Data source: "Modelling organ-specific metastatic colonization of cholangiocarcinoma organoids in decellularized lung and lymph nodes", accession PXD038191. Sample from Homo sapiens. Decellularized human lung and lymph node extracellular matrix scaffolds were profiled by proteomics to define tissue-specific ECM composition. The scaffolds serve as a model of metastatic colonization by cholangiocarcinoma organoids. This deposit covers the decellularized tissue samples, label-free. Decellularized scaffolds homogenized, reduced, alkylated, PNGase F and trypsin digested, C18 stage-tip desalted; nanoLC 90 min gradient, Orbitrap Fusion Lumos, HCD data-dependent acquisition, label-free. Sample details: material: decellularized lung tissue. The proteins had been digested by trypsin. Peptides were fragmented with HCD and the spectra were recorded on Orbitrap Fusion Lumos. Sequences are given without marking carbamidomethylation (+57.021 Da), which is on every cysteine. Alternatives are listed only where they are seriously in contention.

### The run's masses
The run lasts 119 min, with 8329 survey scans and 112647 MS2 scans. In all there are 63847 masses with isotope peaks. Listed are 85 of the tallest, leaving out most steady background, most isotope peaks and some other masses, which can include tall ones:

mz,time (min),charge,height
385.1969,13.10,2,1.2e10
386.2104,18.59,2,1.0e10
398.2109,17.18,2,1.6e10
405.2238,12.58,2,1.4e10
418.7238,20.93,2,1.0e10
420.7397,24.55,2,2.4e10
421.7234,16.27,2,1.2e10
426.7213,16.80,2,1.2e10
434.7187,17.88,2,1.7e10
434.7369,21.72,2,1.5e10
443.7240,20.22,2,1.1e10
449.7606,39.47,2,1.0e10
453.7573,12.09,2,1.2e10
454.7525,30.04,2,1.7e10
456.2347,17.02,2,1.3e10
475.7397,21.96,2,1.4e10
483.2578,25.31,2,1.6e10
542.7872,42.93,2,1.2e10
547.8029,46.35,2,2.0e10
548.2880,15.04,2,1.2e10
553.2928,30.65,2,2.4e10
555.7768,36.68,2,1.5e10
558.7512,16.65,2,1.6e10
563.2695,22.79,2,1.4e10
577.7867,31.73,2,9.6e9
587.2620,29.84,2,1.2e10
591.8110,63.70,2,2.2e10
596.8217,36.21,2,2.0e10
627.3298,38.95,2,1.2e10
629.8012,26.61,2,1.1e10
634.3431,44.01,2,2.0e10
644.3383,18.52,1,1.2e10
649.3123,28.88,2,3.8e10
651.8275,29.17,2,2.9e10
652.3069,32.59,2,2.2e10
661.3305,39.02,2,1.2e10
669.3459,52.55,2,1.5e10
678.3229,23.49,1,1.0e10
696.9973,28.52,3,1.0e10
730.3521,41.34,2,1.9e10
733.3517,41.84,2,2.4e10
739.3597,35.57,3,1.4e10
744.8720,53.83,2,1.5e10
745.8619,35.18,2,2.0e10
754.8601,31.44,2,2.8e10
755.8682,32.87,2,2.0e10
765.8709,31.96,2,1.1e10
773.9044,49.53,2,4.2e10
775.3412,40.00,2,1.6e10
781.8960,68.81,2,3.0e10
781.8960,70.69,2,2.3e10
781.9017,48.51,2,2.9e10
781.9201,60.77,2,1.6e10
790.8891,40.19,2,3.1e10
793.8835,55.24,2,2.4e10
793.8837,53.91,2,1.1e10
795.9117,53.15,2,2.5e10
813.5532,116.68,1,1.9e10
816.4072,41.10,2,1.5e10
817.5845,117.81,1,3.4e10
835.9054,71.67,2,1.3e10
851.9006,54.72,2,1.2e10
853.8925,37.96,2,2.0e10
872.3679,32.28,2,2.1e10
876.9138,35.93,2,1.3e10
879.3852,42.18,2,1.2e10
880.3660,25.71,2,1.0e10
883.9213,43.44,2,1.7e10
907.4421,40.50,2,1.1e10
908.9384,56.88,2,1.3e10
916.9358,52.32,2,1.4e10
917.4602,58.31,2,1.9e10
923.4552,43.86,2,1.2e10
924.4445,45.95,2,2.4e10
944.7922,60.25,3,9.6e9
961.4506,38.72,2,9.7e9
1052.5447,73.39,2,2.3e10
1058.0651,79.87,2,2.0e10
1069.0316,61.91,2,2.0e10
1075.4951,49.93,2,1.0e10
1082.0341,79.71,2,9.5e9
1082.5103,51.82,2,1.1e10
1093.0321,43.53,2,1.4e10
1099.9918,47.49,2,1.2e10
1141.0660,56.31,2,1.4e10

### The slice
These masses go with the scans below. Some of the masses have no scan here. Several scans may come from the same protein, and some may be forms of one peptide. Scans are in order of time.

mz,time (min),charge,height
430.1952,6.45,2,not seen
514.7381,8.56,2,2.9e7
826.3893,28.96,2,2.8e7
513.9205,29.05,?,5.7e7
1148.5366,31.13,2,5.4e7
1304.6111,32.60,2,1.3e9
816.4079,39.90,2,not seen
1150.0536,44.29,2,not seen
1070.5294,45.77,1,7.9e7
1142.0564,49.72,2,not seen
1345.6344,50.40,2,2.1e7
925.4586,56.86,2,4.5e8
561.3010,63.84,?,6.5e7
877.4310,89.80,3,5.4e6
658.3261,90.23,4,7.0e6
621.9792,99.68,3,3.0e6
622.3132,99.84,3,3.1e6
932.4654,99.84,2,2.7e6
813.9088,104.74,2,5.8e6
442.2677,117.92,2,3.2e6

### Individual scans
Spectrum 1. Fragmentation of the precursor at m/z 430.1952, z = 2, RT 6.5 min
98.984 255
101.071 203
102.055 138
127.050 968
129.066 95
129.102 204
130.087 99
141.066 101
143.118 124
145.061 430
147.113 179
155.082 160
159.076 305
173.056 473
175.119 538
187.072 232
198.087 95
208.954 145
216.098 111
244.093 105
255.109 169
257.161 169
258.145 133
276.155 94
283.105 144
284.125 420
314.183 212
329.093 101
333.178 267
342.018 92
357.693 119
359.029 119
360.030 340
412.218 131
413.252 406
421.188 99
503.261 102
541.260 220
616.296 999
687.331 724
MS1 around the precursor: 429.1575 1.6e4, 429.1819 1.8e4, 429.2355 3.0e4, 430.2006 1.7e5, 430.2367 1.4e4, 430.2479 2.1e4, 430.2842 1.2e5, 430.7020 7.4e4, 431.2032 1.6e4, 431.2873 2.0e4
Peptide call: GDAGQ[Deamidated]PGEK (highly likely, 95%)
From: Collagen alpha-1(III) chain (COL3A1, P02461)
Annotated peaks: {"616.296": "y6", "687.331": "y7", "173.056": "b2", "145.061": "a2", "284.125": "internal GQ[Deamidated]P", "159.076": "internal DA-CO", "333.178": "y3", "187.072": "internal DA", "541.260": "y5-H2O", "129.102": "y1-H2O", "101.071": "internal AG-CO", "147.113": "y1", "155.082": "internal PG", "283.105": "b4-H2O", "102.055": "imm. E", "258.145": "y2-H2O", "412.218": "y4-H2O", "216.098": "a3", "244.093": "b3", "421.188": "precursor-H2O²⁺", "130.087": "y1-NH3", "129.066": "internal AG", "276.155": "y2"}

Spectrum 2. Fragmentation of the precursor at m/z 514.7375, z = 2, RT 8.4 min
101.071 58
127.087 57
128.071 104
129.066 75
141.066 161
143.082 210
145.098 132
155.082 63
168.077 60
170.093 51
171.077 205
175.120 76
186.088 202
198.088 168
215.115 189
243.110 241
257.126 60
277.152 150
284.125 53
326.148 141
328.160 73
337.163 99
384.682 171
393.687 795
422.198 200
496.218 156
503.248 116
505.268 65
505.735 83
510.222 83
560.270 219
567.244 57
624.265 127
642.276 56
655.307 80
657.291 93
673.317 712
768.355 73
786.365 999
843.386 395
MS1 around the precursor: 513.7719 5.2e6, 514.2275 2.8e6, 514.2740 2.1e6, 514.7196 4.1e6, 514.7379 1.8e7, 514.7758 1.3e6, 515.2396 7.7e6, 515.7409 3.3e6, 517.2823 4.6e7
Peptide call: GGAGP[Oxidation]P[Oxidation]GP[Oxidation]EGGK (about even, 40%)
From: Collagen alpha-1(III) chain (COL3A1, P02461), if the peptide is right
Annotated peaks: {"786.365": "y8", "393.687": "y8²⁺", "673.317": "y7", "843.386": "y9", "243.110": "b4", "560.270": "y6", "143.082": "internal GP[Oxidation]-CO", "171.077": "internal GP[Oxidation]", "186.088": "b3", "422.198": "y9²⁺", "215.115": "a4", "384.682": "y8-H2O²⁺", "503.248": "y5", "337.163": "y7²⁺", "505.735": "precursor-H2O²⁺", "655.307": "y7-H2O", "129.066": "internal GA", "768.355": "y8-H2O", "328.160": "y7-H2O²⁺", "168.077": "b3-H2O", "101.071": "internal GA-CO", "284.125": "internal GP[Oxidation]P[Oxidation]"}

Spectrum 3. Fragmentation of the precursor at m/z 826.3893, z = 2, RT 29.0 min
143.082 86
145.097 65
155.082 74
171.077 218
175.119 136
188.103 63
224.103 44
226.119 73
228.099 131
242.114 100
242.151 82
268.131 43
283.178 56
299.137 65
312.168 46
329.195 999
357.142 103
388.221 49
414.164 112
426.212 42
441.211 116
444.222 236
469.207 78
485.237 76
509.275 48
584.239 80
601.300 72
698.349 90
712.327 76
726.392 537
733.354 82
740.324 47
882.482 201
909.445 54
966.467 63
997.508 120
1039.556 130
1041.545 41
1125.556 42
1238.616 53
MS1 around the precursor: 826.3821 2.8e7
Peptide call: GEP[Oxidation]GGP[Oxidation]GADGVPGKDGPR (more likely than not, 70%)
From: Collagen alpha-1(III) chain (COL3A1, P02461), if the peptide is right
Annotated peaks: {"329.195": "y3", "726.392": "y7", "444.222": "y4", "171.077": "internal P[Oxidation]G", "882.482": "y9", "175.119": "y1", "228.099": "internal P[Oxidation]GG", "997.508": "y10", "414.164": "b5", "357.142": "b4", "242.114": "internal P[Oxidation]GA", "143.082": "internal P[Oxidation]G-CO", "733.354": "y16²⁺", "584.239": "b7", "469.207": "internal P[Oxidation]GGP[Oxidation]GA", "155.082": "internal PG", "299.137": "internal GP[Oxidation]GA", "283.178": "internal PGK", "1238.616": "y13", "312.168": "y3-NH3", "426.212": "y4-H2O"}

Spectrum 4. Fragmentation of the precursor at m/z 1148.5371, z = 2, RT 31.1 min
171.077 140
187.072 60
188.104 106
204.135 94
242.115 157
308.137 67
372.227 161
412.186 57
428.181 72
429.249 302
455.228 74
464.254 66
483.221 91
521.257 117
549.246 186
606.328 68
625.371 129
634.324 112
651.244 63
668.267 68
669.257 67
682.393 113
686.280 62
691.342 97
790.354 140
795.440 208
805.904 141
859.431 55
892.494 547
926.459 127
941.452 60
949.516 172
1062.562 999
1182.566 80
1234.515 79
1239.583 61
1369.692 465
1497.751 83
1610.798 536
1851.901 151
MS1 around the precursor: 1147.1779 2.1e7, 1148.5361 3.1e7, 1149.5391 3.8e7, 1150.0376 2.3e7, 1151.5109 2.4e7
Peptide call: GENGSP[Oxidation]GAP[Oxidation]GAP[Oxidation]GHP[Oxidation]GPP[Oxidation]GPVGPAGK (more likely than not, 70%)
From: Collagen alpha-1(III) chain (COL3A1, P02461), if the peptide is right
Annotated peaks: {"1062.562": "y12", "892.494": "y10", "1610.798": "y18", "1369.692": "y15", "429.249": "y5", "795.440": "y9", "549.246": "internal P[Oxidation]GAP[Oxidation]GH", "949.516": "y11", "372.227": "y4", "242.115": "internal P[Oxidation]GA", "1851.901": "y21", "805.904": "y18²⁺", "171.077": "internal P[Oxidation]G", "625.371": "y7", "926.459": "y21²⁺", "682.393": "y8", "204.135": "y2", "483.221": "internal P[Oxidation]GAP[Oxidation]GA", "1497.751": "y17", "1234.515": "b14", "668.267": "b8-H2O", "308.137": "internal P[Oxidation]GH", "669.257": "b8-NH3", "464.254": "internal PP[Oxidation]GPV", "686.280": "b8", "187.072": "b2", "412.186": "internal P[Oxidation]GAP[Oxidation]G"}

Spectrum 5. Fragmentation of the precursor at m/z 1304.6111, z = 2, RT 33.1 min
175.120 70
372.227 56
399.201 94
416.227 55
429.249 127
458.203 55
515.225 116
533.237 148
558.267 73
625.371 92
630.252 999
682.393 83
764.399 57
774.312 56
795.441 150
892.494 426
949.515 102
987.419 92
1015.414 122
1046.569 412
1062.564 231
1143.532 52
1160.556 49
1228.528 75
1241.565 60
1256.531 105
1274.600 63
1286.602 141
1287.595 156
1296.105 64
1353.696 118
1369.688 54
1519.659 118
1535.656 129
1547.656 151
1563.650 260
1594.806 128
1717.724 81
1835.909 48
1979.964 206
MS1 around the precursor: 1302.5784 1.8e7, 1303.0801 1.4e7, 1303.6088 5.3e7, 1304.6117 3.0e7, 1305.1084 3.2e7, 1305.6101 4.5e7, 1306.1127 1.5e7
Peptide call: GDRGENGSP[Oxidation]GAP[Oxidation]GAP[Oxidation]GHPGPP[Oxidation]GPVGPAGK (less likely, 25%) / GDRGENGSP[Oxidation]GAP[Oxidation]GAPGHP[Oxidation]GPP[Oxidation]GPVGPAGK (less likely, 5%) / GDRGENGSP[Oxidation]GAPGAP[Oxidation]GHP[Oxidation]GPP[Oxidation]GPVGPAGK (less likely, 5%)
From: Collagen alpha-1(III) chain (COL3A1, P02461), if the peptide is right
Annotated peaks (top candidate): {"892.494": "y10", "1046.569": "y12", "1979.964": "y23", "795.441": "y9", "1594.806": "y18", "429.249": "y5", "1353.696": "y15", "515.225": "b5", "949.515": "y11", "625.371": "y7", "682.393": "y8", "1296.105": "precursor-NH3²⁺", "372.227": "y4", "458.203": "internal DRGE", "1835.909": "y21"}

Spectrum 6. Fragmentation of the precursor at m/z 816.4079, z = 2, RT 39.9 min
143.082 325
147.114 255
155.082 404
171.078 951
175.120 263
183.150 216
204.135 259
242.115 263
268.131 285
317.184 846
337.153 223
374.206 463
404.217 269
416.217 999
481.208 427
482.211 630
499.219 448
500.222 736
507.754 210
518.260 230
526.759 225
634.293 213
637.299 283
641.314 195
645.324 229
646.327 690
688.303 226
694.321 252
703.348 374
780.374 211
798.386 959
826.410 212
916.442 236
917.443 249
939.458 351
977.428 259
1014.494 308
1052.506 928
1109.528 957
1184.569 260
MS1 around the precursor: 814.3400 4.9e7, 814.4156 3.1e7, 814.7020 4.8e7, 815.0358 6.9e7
Peptide call: GPTGPIGP[Oxidation]P[Oxidation]GPAGQPGDK (about even, 40%)
From: Collagen alpha-1(III) chain (COL3A1, P02461), if the peptide is right
Annotated peaks: {"416.217": "y4", "1109.528": "y12", "1052.506": "y11", "155.082": "b2", "939.458": "y10", "268.131": "internal P[Oxidation]GP", "147.114": "y1", "526.759": "y11²⁺", "826.410": "y9"}

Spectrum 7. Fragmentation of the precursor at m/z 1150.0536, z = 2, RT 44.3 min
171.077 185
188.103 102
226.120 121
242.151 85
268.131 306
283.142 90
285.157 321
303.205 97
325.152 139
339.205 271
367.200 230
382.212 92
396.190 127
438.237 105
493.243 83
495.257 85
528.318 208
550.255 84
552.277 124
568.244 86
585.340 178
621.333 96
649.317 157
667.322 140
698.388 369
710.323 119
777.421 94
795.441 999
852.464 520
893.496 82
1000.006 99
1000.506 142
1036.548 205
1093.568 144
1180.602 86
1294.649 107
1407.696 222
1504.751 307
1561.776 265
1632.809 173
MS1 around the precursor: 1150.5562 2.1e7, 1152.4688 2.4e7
Peptide call: GEGGPP[Oxidation]GVAGPP[Oxidation]GGSGP[Oxidation]AGPP[Oxidation]GPQGVK (more likely than not, 65%)
From: Collagen alpha-1(III) chain (COL3A1, P02461), if the peptide is right
Annotated peaks: {"795.441": "y8", "852.464": "y9", "698.388": "y7", "285.157": "internal QGV", "1504.751": "y17", "268.131": "internal GPP[Oxidation]", "1561.776": "y18", "367.200": "internal PP[Oxidation]GV", "1407.696": "y16", "528.318": "y5", "1036.548": "y11", "171.077": "internal P[Oxidation]G", "585.340": "y6", "1632.809": "y19", "1093.568": "y12", "1000.506": "y23²⁺+i", "325.152": "internal GGPP[Oxidation]", "396.190": "internal P[Oxidation]GPQ", "226.120": "internal PQ", "1294.649": "y15", "438.237": "internal PP[Oxidation]GVA", "1000.006": "y23²⁺", "303.205": "y3", "382.212": "internal PQGV", "283.142": "internal GPQ", "568.244": "b7", "1180.602": "y13", "495.257": "internal PP[Oxidation]GVAG", "493.243": "internal PP[Oxidation]GPQ"}

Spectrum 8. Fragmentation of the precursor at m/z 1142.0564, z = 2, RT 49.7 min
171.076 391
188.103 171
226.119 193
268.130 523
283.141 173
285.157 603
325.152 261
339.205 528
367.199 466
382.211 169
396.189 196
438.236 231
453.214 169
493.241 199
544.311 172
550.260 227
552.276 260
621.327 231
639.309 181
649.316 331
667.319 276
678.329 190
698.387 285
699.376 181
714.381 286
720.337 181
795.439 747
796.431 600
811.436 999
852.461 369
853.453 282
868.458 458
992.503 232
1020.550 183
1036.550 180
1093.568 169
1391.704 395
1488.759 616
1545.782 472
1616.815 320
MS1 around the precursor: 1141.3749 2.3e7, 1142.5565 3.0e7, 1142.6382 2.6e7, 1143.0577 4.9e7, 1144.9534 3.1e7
Peptide call: GEGGPP[Oxidation]GVAGPPGGSGPAGPP[Oxidation]GP[Oxidation]QGVK (less likely, 30%)
From: Collagen alpha-1(III) chain (COL3A1, P02461), if the peptide is right
Annotated peaks: {"811.436": "y8", "1488.759": "y17", "285.157": "internal QGV", "268.130": "internal GPP[Oxidation]", "1545.782": "y18", "367.199": "internal PP[Oxidation]GV", "868.458": "y9", "1391.704": "y16", "1616.815": "y19", "714.381": "y7", "667.319": "b8", "325.152": "internal GGPP[Oxidation]", "438.236": "internal PP[Oxidation]GVA", "493.241": "internal PAGPP[Oxidation]G", "396.189": "internal PPGGS", "226.119": "internal AGP", "639.309": "y15-NH3²⁺", "720.337": "b9-H2O", "1036.550": "y11", "283.141": "internal GPAG", "544.311": "y5", "453.214": "internal PPGGSG", "1093.568": "y12"}

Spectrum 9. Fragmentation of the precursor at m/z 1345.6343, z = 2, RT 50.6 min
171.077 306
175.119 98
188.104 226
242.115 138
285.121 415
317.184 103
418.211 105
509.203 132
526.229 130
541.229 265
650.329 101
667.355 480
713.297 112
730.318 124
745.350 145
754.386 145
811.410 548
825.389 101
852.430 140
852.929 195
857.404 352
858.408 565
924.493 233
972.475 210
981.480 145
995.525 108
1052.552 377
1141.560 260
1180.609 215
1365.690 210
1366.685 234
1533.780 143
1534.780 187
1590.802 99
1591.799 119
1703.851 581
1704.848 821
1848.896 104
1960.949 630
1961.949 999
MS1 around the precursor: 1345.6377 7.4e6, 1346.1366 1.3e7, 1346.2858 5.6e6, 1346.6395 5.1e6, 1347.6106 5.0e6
Peptide call: GFP[Oxidation]GNP[Oxidation]GAP[Oxidation]GSP[Oxidation]GPAGQQGAIGSP[Oxidation]GPAGPR (less likely, 30%)
From: Collagen alpha-1(III) chain (COL3A1, P02461), if the peptide is right
Annotated peaks: {"1961.949": "y22+i", "1704.848": "y19+i", "1960.949": "y22", "1703.851": "y19", "811.410": "y9", "667.355": "y7", "285.121": "internal P[Oxidation]GN", "1052.552": "y12", "171.077": "internal P[Oxidation]G", "1366.685": "y15+i", "924.493": "y10", "1180.609": "y13", "972.475": "y22-NH3²⁺", "1365.690": "y15", "852.929": "y19²⁺+i", "1534.780": "y17+i", "754.386": "y8", "1533.780": "y17", "852.430": "y19²⁺", "242.115": "internal P[Oxidation]GA", "526.229": "internal P[Oxidation]GNP[Oxidation]GA", "730.318": "b8", "1591.799": "y18+i", "713.297": "b8-NH3", "995.525": "y11", "650.329": "y7-NH3", "1590.802": "y18", "175.119": "y1"}

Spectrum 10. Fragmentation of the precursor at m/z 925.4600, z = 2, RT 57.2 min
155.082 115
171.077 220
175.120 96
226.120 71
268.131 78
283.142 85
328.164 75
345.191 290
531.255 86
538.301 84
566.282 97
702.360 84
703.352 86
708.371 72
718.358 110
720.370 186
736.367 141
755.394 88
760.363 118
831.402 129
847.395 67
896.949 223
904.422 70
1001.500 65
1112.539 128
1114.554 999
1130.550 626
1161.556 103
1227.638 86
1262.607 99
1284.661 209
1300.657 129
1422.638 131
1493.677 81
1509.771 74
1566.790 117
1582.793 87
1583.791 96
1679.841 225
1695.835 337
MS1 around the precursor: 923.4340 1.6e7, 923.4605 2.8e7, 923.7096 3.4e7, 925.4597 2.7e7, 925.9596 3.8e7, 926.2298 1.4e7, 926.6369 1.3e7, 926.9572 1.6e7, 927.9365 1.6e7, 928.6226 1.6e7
Peptide call: GP[Oxidation]P[Oxidation]GPQGLP[Oxidation]GLAGTAGEP[Oxidation]GR (more likely than not, 70%)
From: Collagen alpha-1(III) chain (COL3A1, P02461), if the peptide is right
Annotated peaks: {"1114.554": "y12", "1130.550": "b13-NH3", "345.191": "y3", "1679.841": "y18", "896.949": "y19²⁺", "171.077": "b2", "1284.661": "y14", "736.367": "b8", "831.402": "y9", "760.363": "y8", "1566.790": "y17", "155.082": "internal GP", "718.358": "b8-H2O", "175.120": "y1", "755.394": "y16²⁺", "531.255": "y5", "1227.638": "y13", "283.142": "internal GPQ", "268.131": "internal P[Oxidation]GP", "328.164": "y3-NH3", "1509.771": "y16", "708.371": "a8", "226.120": "internal PQ", "1001.500": "y11"}

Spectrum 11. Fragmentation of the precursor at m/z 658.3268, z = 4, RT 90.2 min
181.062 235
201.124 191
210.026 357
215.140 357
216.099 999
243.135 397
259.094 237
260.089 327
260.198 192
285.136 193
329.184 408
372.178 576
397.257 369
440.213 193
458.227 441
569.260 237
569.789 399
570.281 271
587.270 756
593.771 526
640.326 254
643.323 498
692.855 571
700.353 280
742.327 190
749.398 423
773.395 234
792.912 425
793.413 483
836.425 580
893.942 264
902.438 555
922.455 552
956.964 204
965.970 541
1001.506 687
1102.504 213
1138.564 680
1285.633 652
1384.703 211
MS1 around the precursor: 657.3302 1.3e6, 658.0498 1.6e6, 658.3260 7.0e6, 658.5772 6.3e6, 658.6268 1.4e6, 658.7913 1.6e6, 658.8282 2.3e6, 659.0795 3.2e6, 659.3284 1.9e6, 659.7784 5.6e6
Peptide call: SQLEEISGDSSLVFHVENFDHLK (almost certain, 99%)
From: Collagen alpha-5(VI) chain (COL6A5, A8TX70)
Annotated peaks: {"216.099": "b2", "587.270": "b5", "1001.506": "y8", "1138.564": "y9", "1285.633": "y10", "836.425": "y14²⁺", "372.178": "internal LEE", "692.855": "y11²⁺", "902.438": "y7", "922.455": "y16²⁺", "965.970": "y17²⁺", "643.323": "y10²⁺", "793.413": "y13²⁺+i", "458.227": "b4", "792.912": "y13²⁺", "749.398": "y12²⁺", "329.184": "b3", "569.789": "y9²⁺", "243.135": "internal LE", "397.257": "y3", "215.140": "internal LE-CO", "260.089": "internal SGD", "700.353": "b6", "893.942": "y15²⁺", "569.260": "b5-H2O", "259.094": "internal EE", "773.395": "y6", "1384.703": "y11", "956.964": "y17-H2O²⁺", "440.213": "b4-H2O", "285.136": "internal FH", "260.198": "y2", "201.124": "internal IS"}

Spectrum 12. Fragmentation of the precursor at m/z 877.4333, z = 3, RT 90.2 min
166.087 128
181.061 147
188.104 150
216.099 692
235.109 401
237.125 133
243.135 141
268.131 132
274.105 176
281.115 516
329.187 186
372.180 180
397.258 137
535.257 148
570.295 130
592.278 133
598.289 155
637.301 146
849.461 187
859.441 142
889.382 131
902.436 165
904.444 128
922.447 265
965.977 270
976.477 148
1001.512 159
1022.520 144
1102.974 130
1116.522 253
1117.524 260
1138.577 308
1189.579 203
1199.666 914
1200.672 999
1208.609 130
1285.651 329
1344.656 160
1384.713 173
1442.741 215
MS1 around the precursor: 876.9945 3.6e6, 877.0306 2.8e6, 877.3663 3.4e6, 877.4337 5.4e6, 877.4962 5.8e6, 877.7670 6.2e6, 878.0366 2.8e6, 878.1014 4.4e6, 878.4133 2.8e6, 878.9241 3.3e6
Same neutral mass as scan 11, at another charge and at about the same time. Recurring here: scan 11's y3, y7, y8, y9, y10, y11, y16²⁺ and y17²⁺.
Peptide call: SQLEEISGDSSLVFHVENFDHLK (almost certain, 99%)
From: Collagen alpha-5(VI) chain (COL6A5, A8TX70)
Annotated peaks: {"216.099": "b2", "1285.651": "y10", "1138.577": "y9", "965.977": "y17²⁺", "922.447": "y16²⁺", "1117.524": "b20²⁺", "329.187": "b3", "372.180": "internal LEE", "1384.713": "y11", "902.436": "y7", "1001.512": "y8", "188.104": "a2", "1022.520": "y18²⁺", "397.258": "y3"}

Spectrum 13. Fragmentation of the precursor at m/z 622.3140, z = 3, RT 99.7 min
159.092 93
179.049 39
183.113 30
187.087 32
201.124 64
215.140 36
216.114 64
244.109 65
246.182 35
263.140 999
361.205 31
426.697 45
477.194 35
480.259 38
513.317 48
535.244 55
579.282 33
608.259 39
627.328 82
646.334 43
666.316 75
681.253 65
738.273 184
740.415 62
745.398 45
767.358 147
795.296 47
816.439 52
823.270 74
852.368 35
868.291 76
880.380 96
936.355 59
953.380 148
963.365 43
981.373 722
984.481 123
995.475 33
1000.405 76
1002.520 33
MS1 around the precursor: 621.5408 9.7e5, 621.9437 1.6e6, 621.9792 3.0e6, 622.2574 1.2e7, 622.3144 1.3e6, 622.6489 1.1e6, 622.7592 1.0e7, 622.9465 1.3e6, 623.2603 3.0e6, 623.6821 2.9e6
Peptide call: HLQTFLEN[Deamidated]ITSSMDVK as its M+1 isotope (highly likely, 90%)
From: Collagen alpha-5(VI) chain (COL6A5, A8TX70)
Annotated peaks: {"767.358": "y7", "984.481": "b8", "627.328": "b5", "666.316": "y6", "740.415": "b6", "480.259": "b4", "246.182": "y2", "995.475": "y9", "579.282": "y5", "361.205": "y3"}

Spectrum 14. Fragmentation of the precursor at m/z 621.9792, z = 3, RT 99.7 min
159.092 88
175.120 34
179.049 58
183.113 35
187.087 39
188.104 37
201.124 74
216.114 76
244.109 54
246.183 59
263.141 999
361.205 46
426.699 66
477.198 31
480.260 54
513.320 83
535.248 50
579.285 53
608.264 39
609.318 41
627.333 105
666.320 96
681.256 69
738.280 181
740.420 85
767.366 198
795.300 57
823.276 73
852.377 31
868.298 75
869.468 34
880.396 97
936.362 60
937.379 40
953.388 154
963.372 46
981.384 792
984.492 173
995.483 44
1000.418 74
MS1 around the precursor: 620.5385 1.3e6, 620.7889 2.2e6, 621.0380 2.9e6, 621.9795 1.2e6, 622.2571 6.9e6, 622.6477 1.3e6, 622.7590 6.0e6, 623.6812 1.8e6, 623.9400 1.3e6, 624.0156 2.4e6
Peptide call: HLQTFLEN[Deamidated]ITSSMDVK (almost certain, 99%)
From: Collagen alpha-5(VI) chain (COL6A5, A8TX70)
Annotated peaks: {"767.366": "y7", "984.492": "b8", "627.333": "b5", "666.320": "y6", "740.420": "b6", "246.183": "y2", "480.260": "b4", "579.285": "y5", "361.205": "y3", "995.483": "y9", "609.318": "b5-H2O", "869.468": "b7"}

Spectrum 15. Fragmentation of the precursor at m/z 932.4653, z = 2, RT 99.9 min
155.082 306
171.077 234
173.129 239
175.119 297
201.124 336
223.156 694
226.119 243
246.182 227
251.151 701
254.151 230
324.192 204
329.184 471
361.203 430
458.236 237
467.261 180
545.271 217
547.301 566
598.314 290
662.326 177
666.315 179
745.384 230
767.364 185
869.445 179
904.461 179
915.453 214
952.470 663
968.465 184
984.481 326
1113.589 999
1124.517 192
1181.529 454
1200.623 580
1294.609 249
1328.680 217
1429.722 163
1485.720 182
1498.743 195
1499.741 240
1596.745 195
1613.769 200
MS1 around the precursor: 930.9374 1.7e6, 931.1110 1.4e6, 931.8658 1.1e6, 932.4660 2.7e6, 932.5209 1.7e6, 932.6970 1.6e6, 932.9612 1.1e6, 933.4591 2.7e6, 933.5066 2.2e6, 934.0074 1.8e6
Same neutral mass as scan 14, at another charge and at about the same time. The peaks in common include scan 14's b8, y2, y6 and y7.
Peptide call: HLQTFLEN[Deamidated]ITSSMDVK (almost certain, 99%)
From: Collagen alpha-5(VI) chain (COL6A5, A8TX70)
Annotated peaks: {"251.151": "b2", "223.156": "a2", "984.481": "b8", "246.182": "y2", "1613.769": "y14", "1596.745": "y14-NH3", "1124.517": "y10", "767.364": "y7", "1485.720": "y13", "666.315": "y6"}

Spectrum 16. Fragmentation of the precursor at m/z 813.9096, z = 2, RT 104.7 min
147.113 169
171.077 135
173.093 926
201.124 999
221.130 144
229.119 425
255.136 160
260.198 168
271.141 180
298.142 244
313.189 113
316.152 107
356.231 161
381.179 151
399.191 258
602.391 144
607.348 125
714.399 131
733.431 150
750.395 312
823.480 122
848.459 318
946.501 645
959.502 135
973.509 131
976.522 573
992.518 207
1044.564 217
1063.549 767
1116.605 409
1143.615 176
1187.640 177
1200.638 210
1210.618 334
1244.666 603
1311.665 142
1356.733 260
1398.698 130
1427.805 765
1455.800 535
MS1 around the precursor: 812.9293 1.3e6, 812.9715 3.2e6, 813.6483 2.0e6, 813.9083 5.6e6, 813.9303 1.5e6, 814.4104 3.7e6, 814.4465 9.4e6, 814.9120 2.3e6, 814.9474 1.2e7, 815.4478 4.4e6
Peptide call: DLSTFSQN[Deamidated]MTQIIK (almost certain, 98%)
From: Collagen alpha-5(VI) chain (COL6A5, A8TX70)
Annotated peaks: {"201.124": "a2", "1063.549": "y9", "976.522": "y8", "229.119": "b2", "1210.618": "y10", "848.459": "y7", "399.191": "b4-H2O", "298.142": "b3-H2O", "147.113": "y1", "260.198": "y2", "733.431": "y6", "602.391": "y5", "1311.665": "y11", "1398.698": "y12", "316.152": "b3"}

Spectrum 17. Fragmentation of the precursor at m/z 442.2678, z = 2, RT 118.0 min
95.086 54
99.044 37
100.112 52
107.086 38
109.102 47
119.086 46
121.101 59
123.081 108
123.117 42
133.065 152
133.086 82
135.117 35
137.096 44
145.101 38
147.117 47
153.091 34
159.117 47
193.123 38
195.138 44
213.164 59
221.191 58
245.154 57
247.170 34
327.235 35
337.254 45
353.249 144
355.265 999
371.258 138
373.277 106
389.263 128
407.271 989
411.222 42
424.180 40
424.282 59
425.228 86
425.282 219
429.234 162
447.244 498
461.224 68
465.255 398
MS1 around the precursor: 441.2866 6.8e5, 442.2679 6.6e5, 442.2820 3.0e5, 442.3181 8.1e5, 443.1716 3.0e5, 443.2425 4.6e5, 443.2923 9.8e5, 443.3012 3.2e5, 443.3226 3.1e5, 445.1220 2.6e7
Peptide call: unidentified

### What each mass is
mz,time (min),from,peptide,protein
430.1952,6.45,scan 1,GDAGQ[Deamidated]PGEK,COL3A1
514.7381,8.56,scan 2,GGAGP[Oxidation]P[Oxidation]GP[Oxidation]EGGK (only a guess),"COL3A1, if the peptide is right"
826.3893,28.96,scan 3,GEP[Oxidation]GGP[Oxidation]GADGVPGKDGPR (uncertain),"COL3A1, if the peptide is right"
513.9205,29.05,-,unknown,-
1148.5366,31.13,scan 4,GENGSP[Oxidation]GAP[Oxidation]GAP[Oxidation]GHP[Oxidation]GPP[Oxidation]GPVGPAGK (uncertain),"COL3A1, if the peptide is right"
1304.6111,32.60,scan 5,GDRGENGSP[Oxidation]GAP[Oxidation]GAP[Oxidation]GHPGPP[Oxidation]GPVGPAGK (only a guess),"COL3A1, if the peptide is right"
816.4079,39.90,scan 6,GPTGPIGP[Oxidation]P[Oxidation]GPAGQPGDK (only a guess),"COL3A1, if the peptide is right"
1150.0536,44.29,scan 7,GEGGPP[Oxidation]GVAGPP[Oxidation]GGSGP[Oxidation]AGPP[Oxidation]GPQGVK (uncertain),"COL3A1, if the peptide is right"
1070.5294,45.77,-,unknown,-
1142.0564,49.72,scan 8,GEGGPP[Oxidation]GVAGPPGGSGPAGPP[Oxidation]GP[Oxidation]QGVK (only a guess),"COL3A1, if the peptide is right"
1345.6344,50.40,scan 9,GFP[Oxidation]GNP[Oxidation]GAP[Oxidation]GSP[Oxidation]GPAGQQGAIGSP[Oxidation]GPAGPR (only a guess),"COL3A1, if the peptide is right"
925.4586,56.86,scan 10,GP[Oxidation]P[Oxidation]GPQGLP[Oxidation]GLAGTAGEP[Oxidation]GR (uncertain),"COL3A1, if the peptide is right"
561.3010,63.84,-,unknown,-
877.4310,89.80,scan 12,SQLEEISGDSSLVFHVENFDHLK,COL6A5
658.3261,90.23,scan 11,SQLEEISGDSSLVFHVENFDHLK,COL6A5
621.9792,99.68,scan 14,HLQTFLEN[Deamidated]ITSSMDVK,COL6A5
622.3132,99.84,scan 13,HLQTFLEN[Deamidated]ITSSMDVK as its M+1 isotope,COL6A5
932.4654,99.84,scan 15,HLQTFLEN[Deamidated]ITSSMDVK,COL6A5
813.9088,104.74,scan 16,DLSTFSQN[Deamidated]MTQIIK,COL6A5
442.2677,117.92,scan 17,unknown,-

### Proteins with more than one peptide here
- Scans 11, 12, 13, 14, 15 and 16: 3 peptides of Collagen alpha-5(VI) chain (COL6A5, A8TX70). These scans cover residues 194-207, 253-268 and 769-791 of its 2615 residues.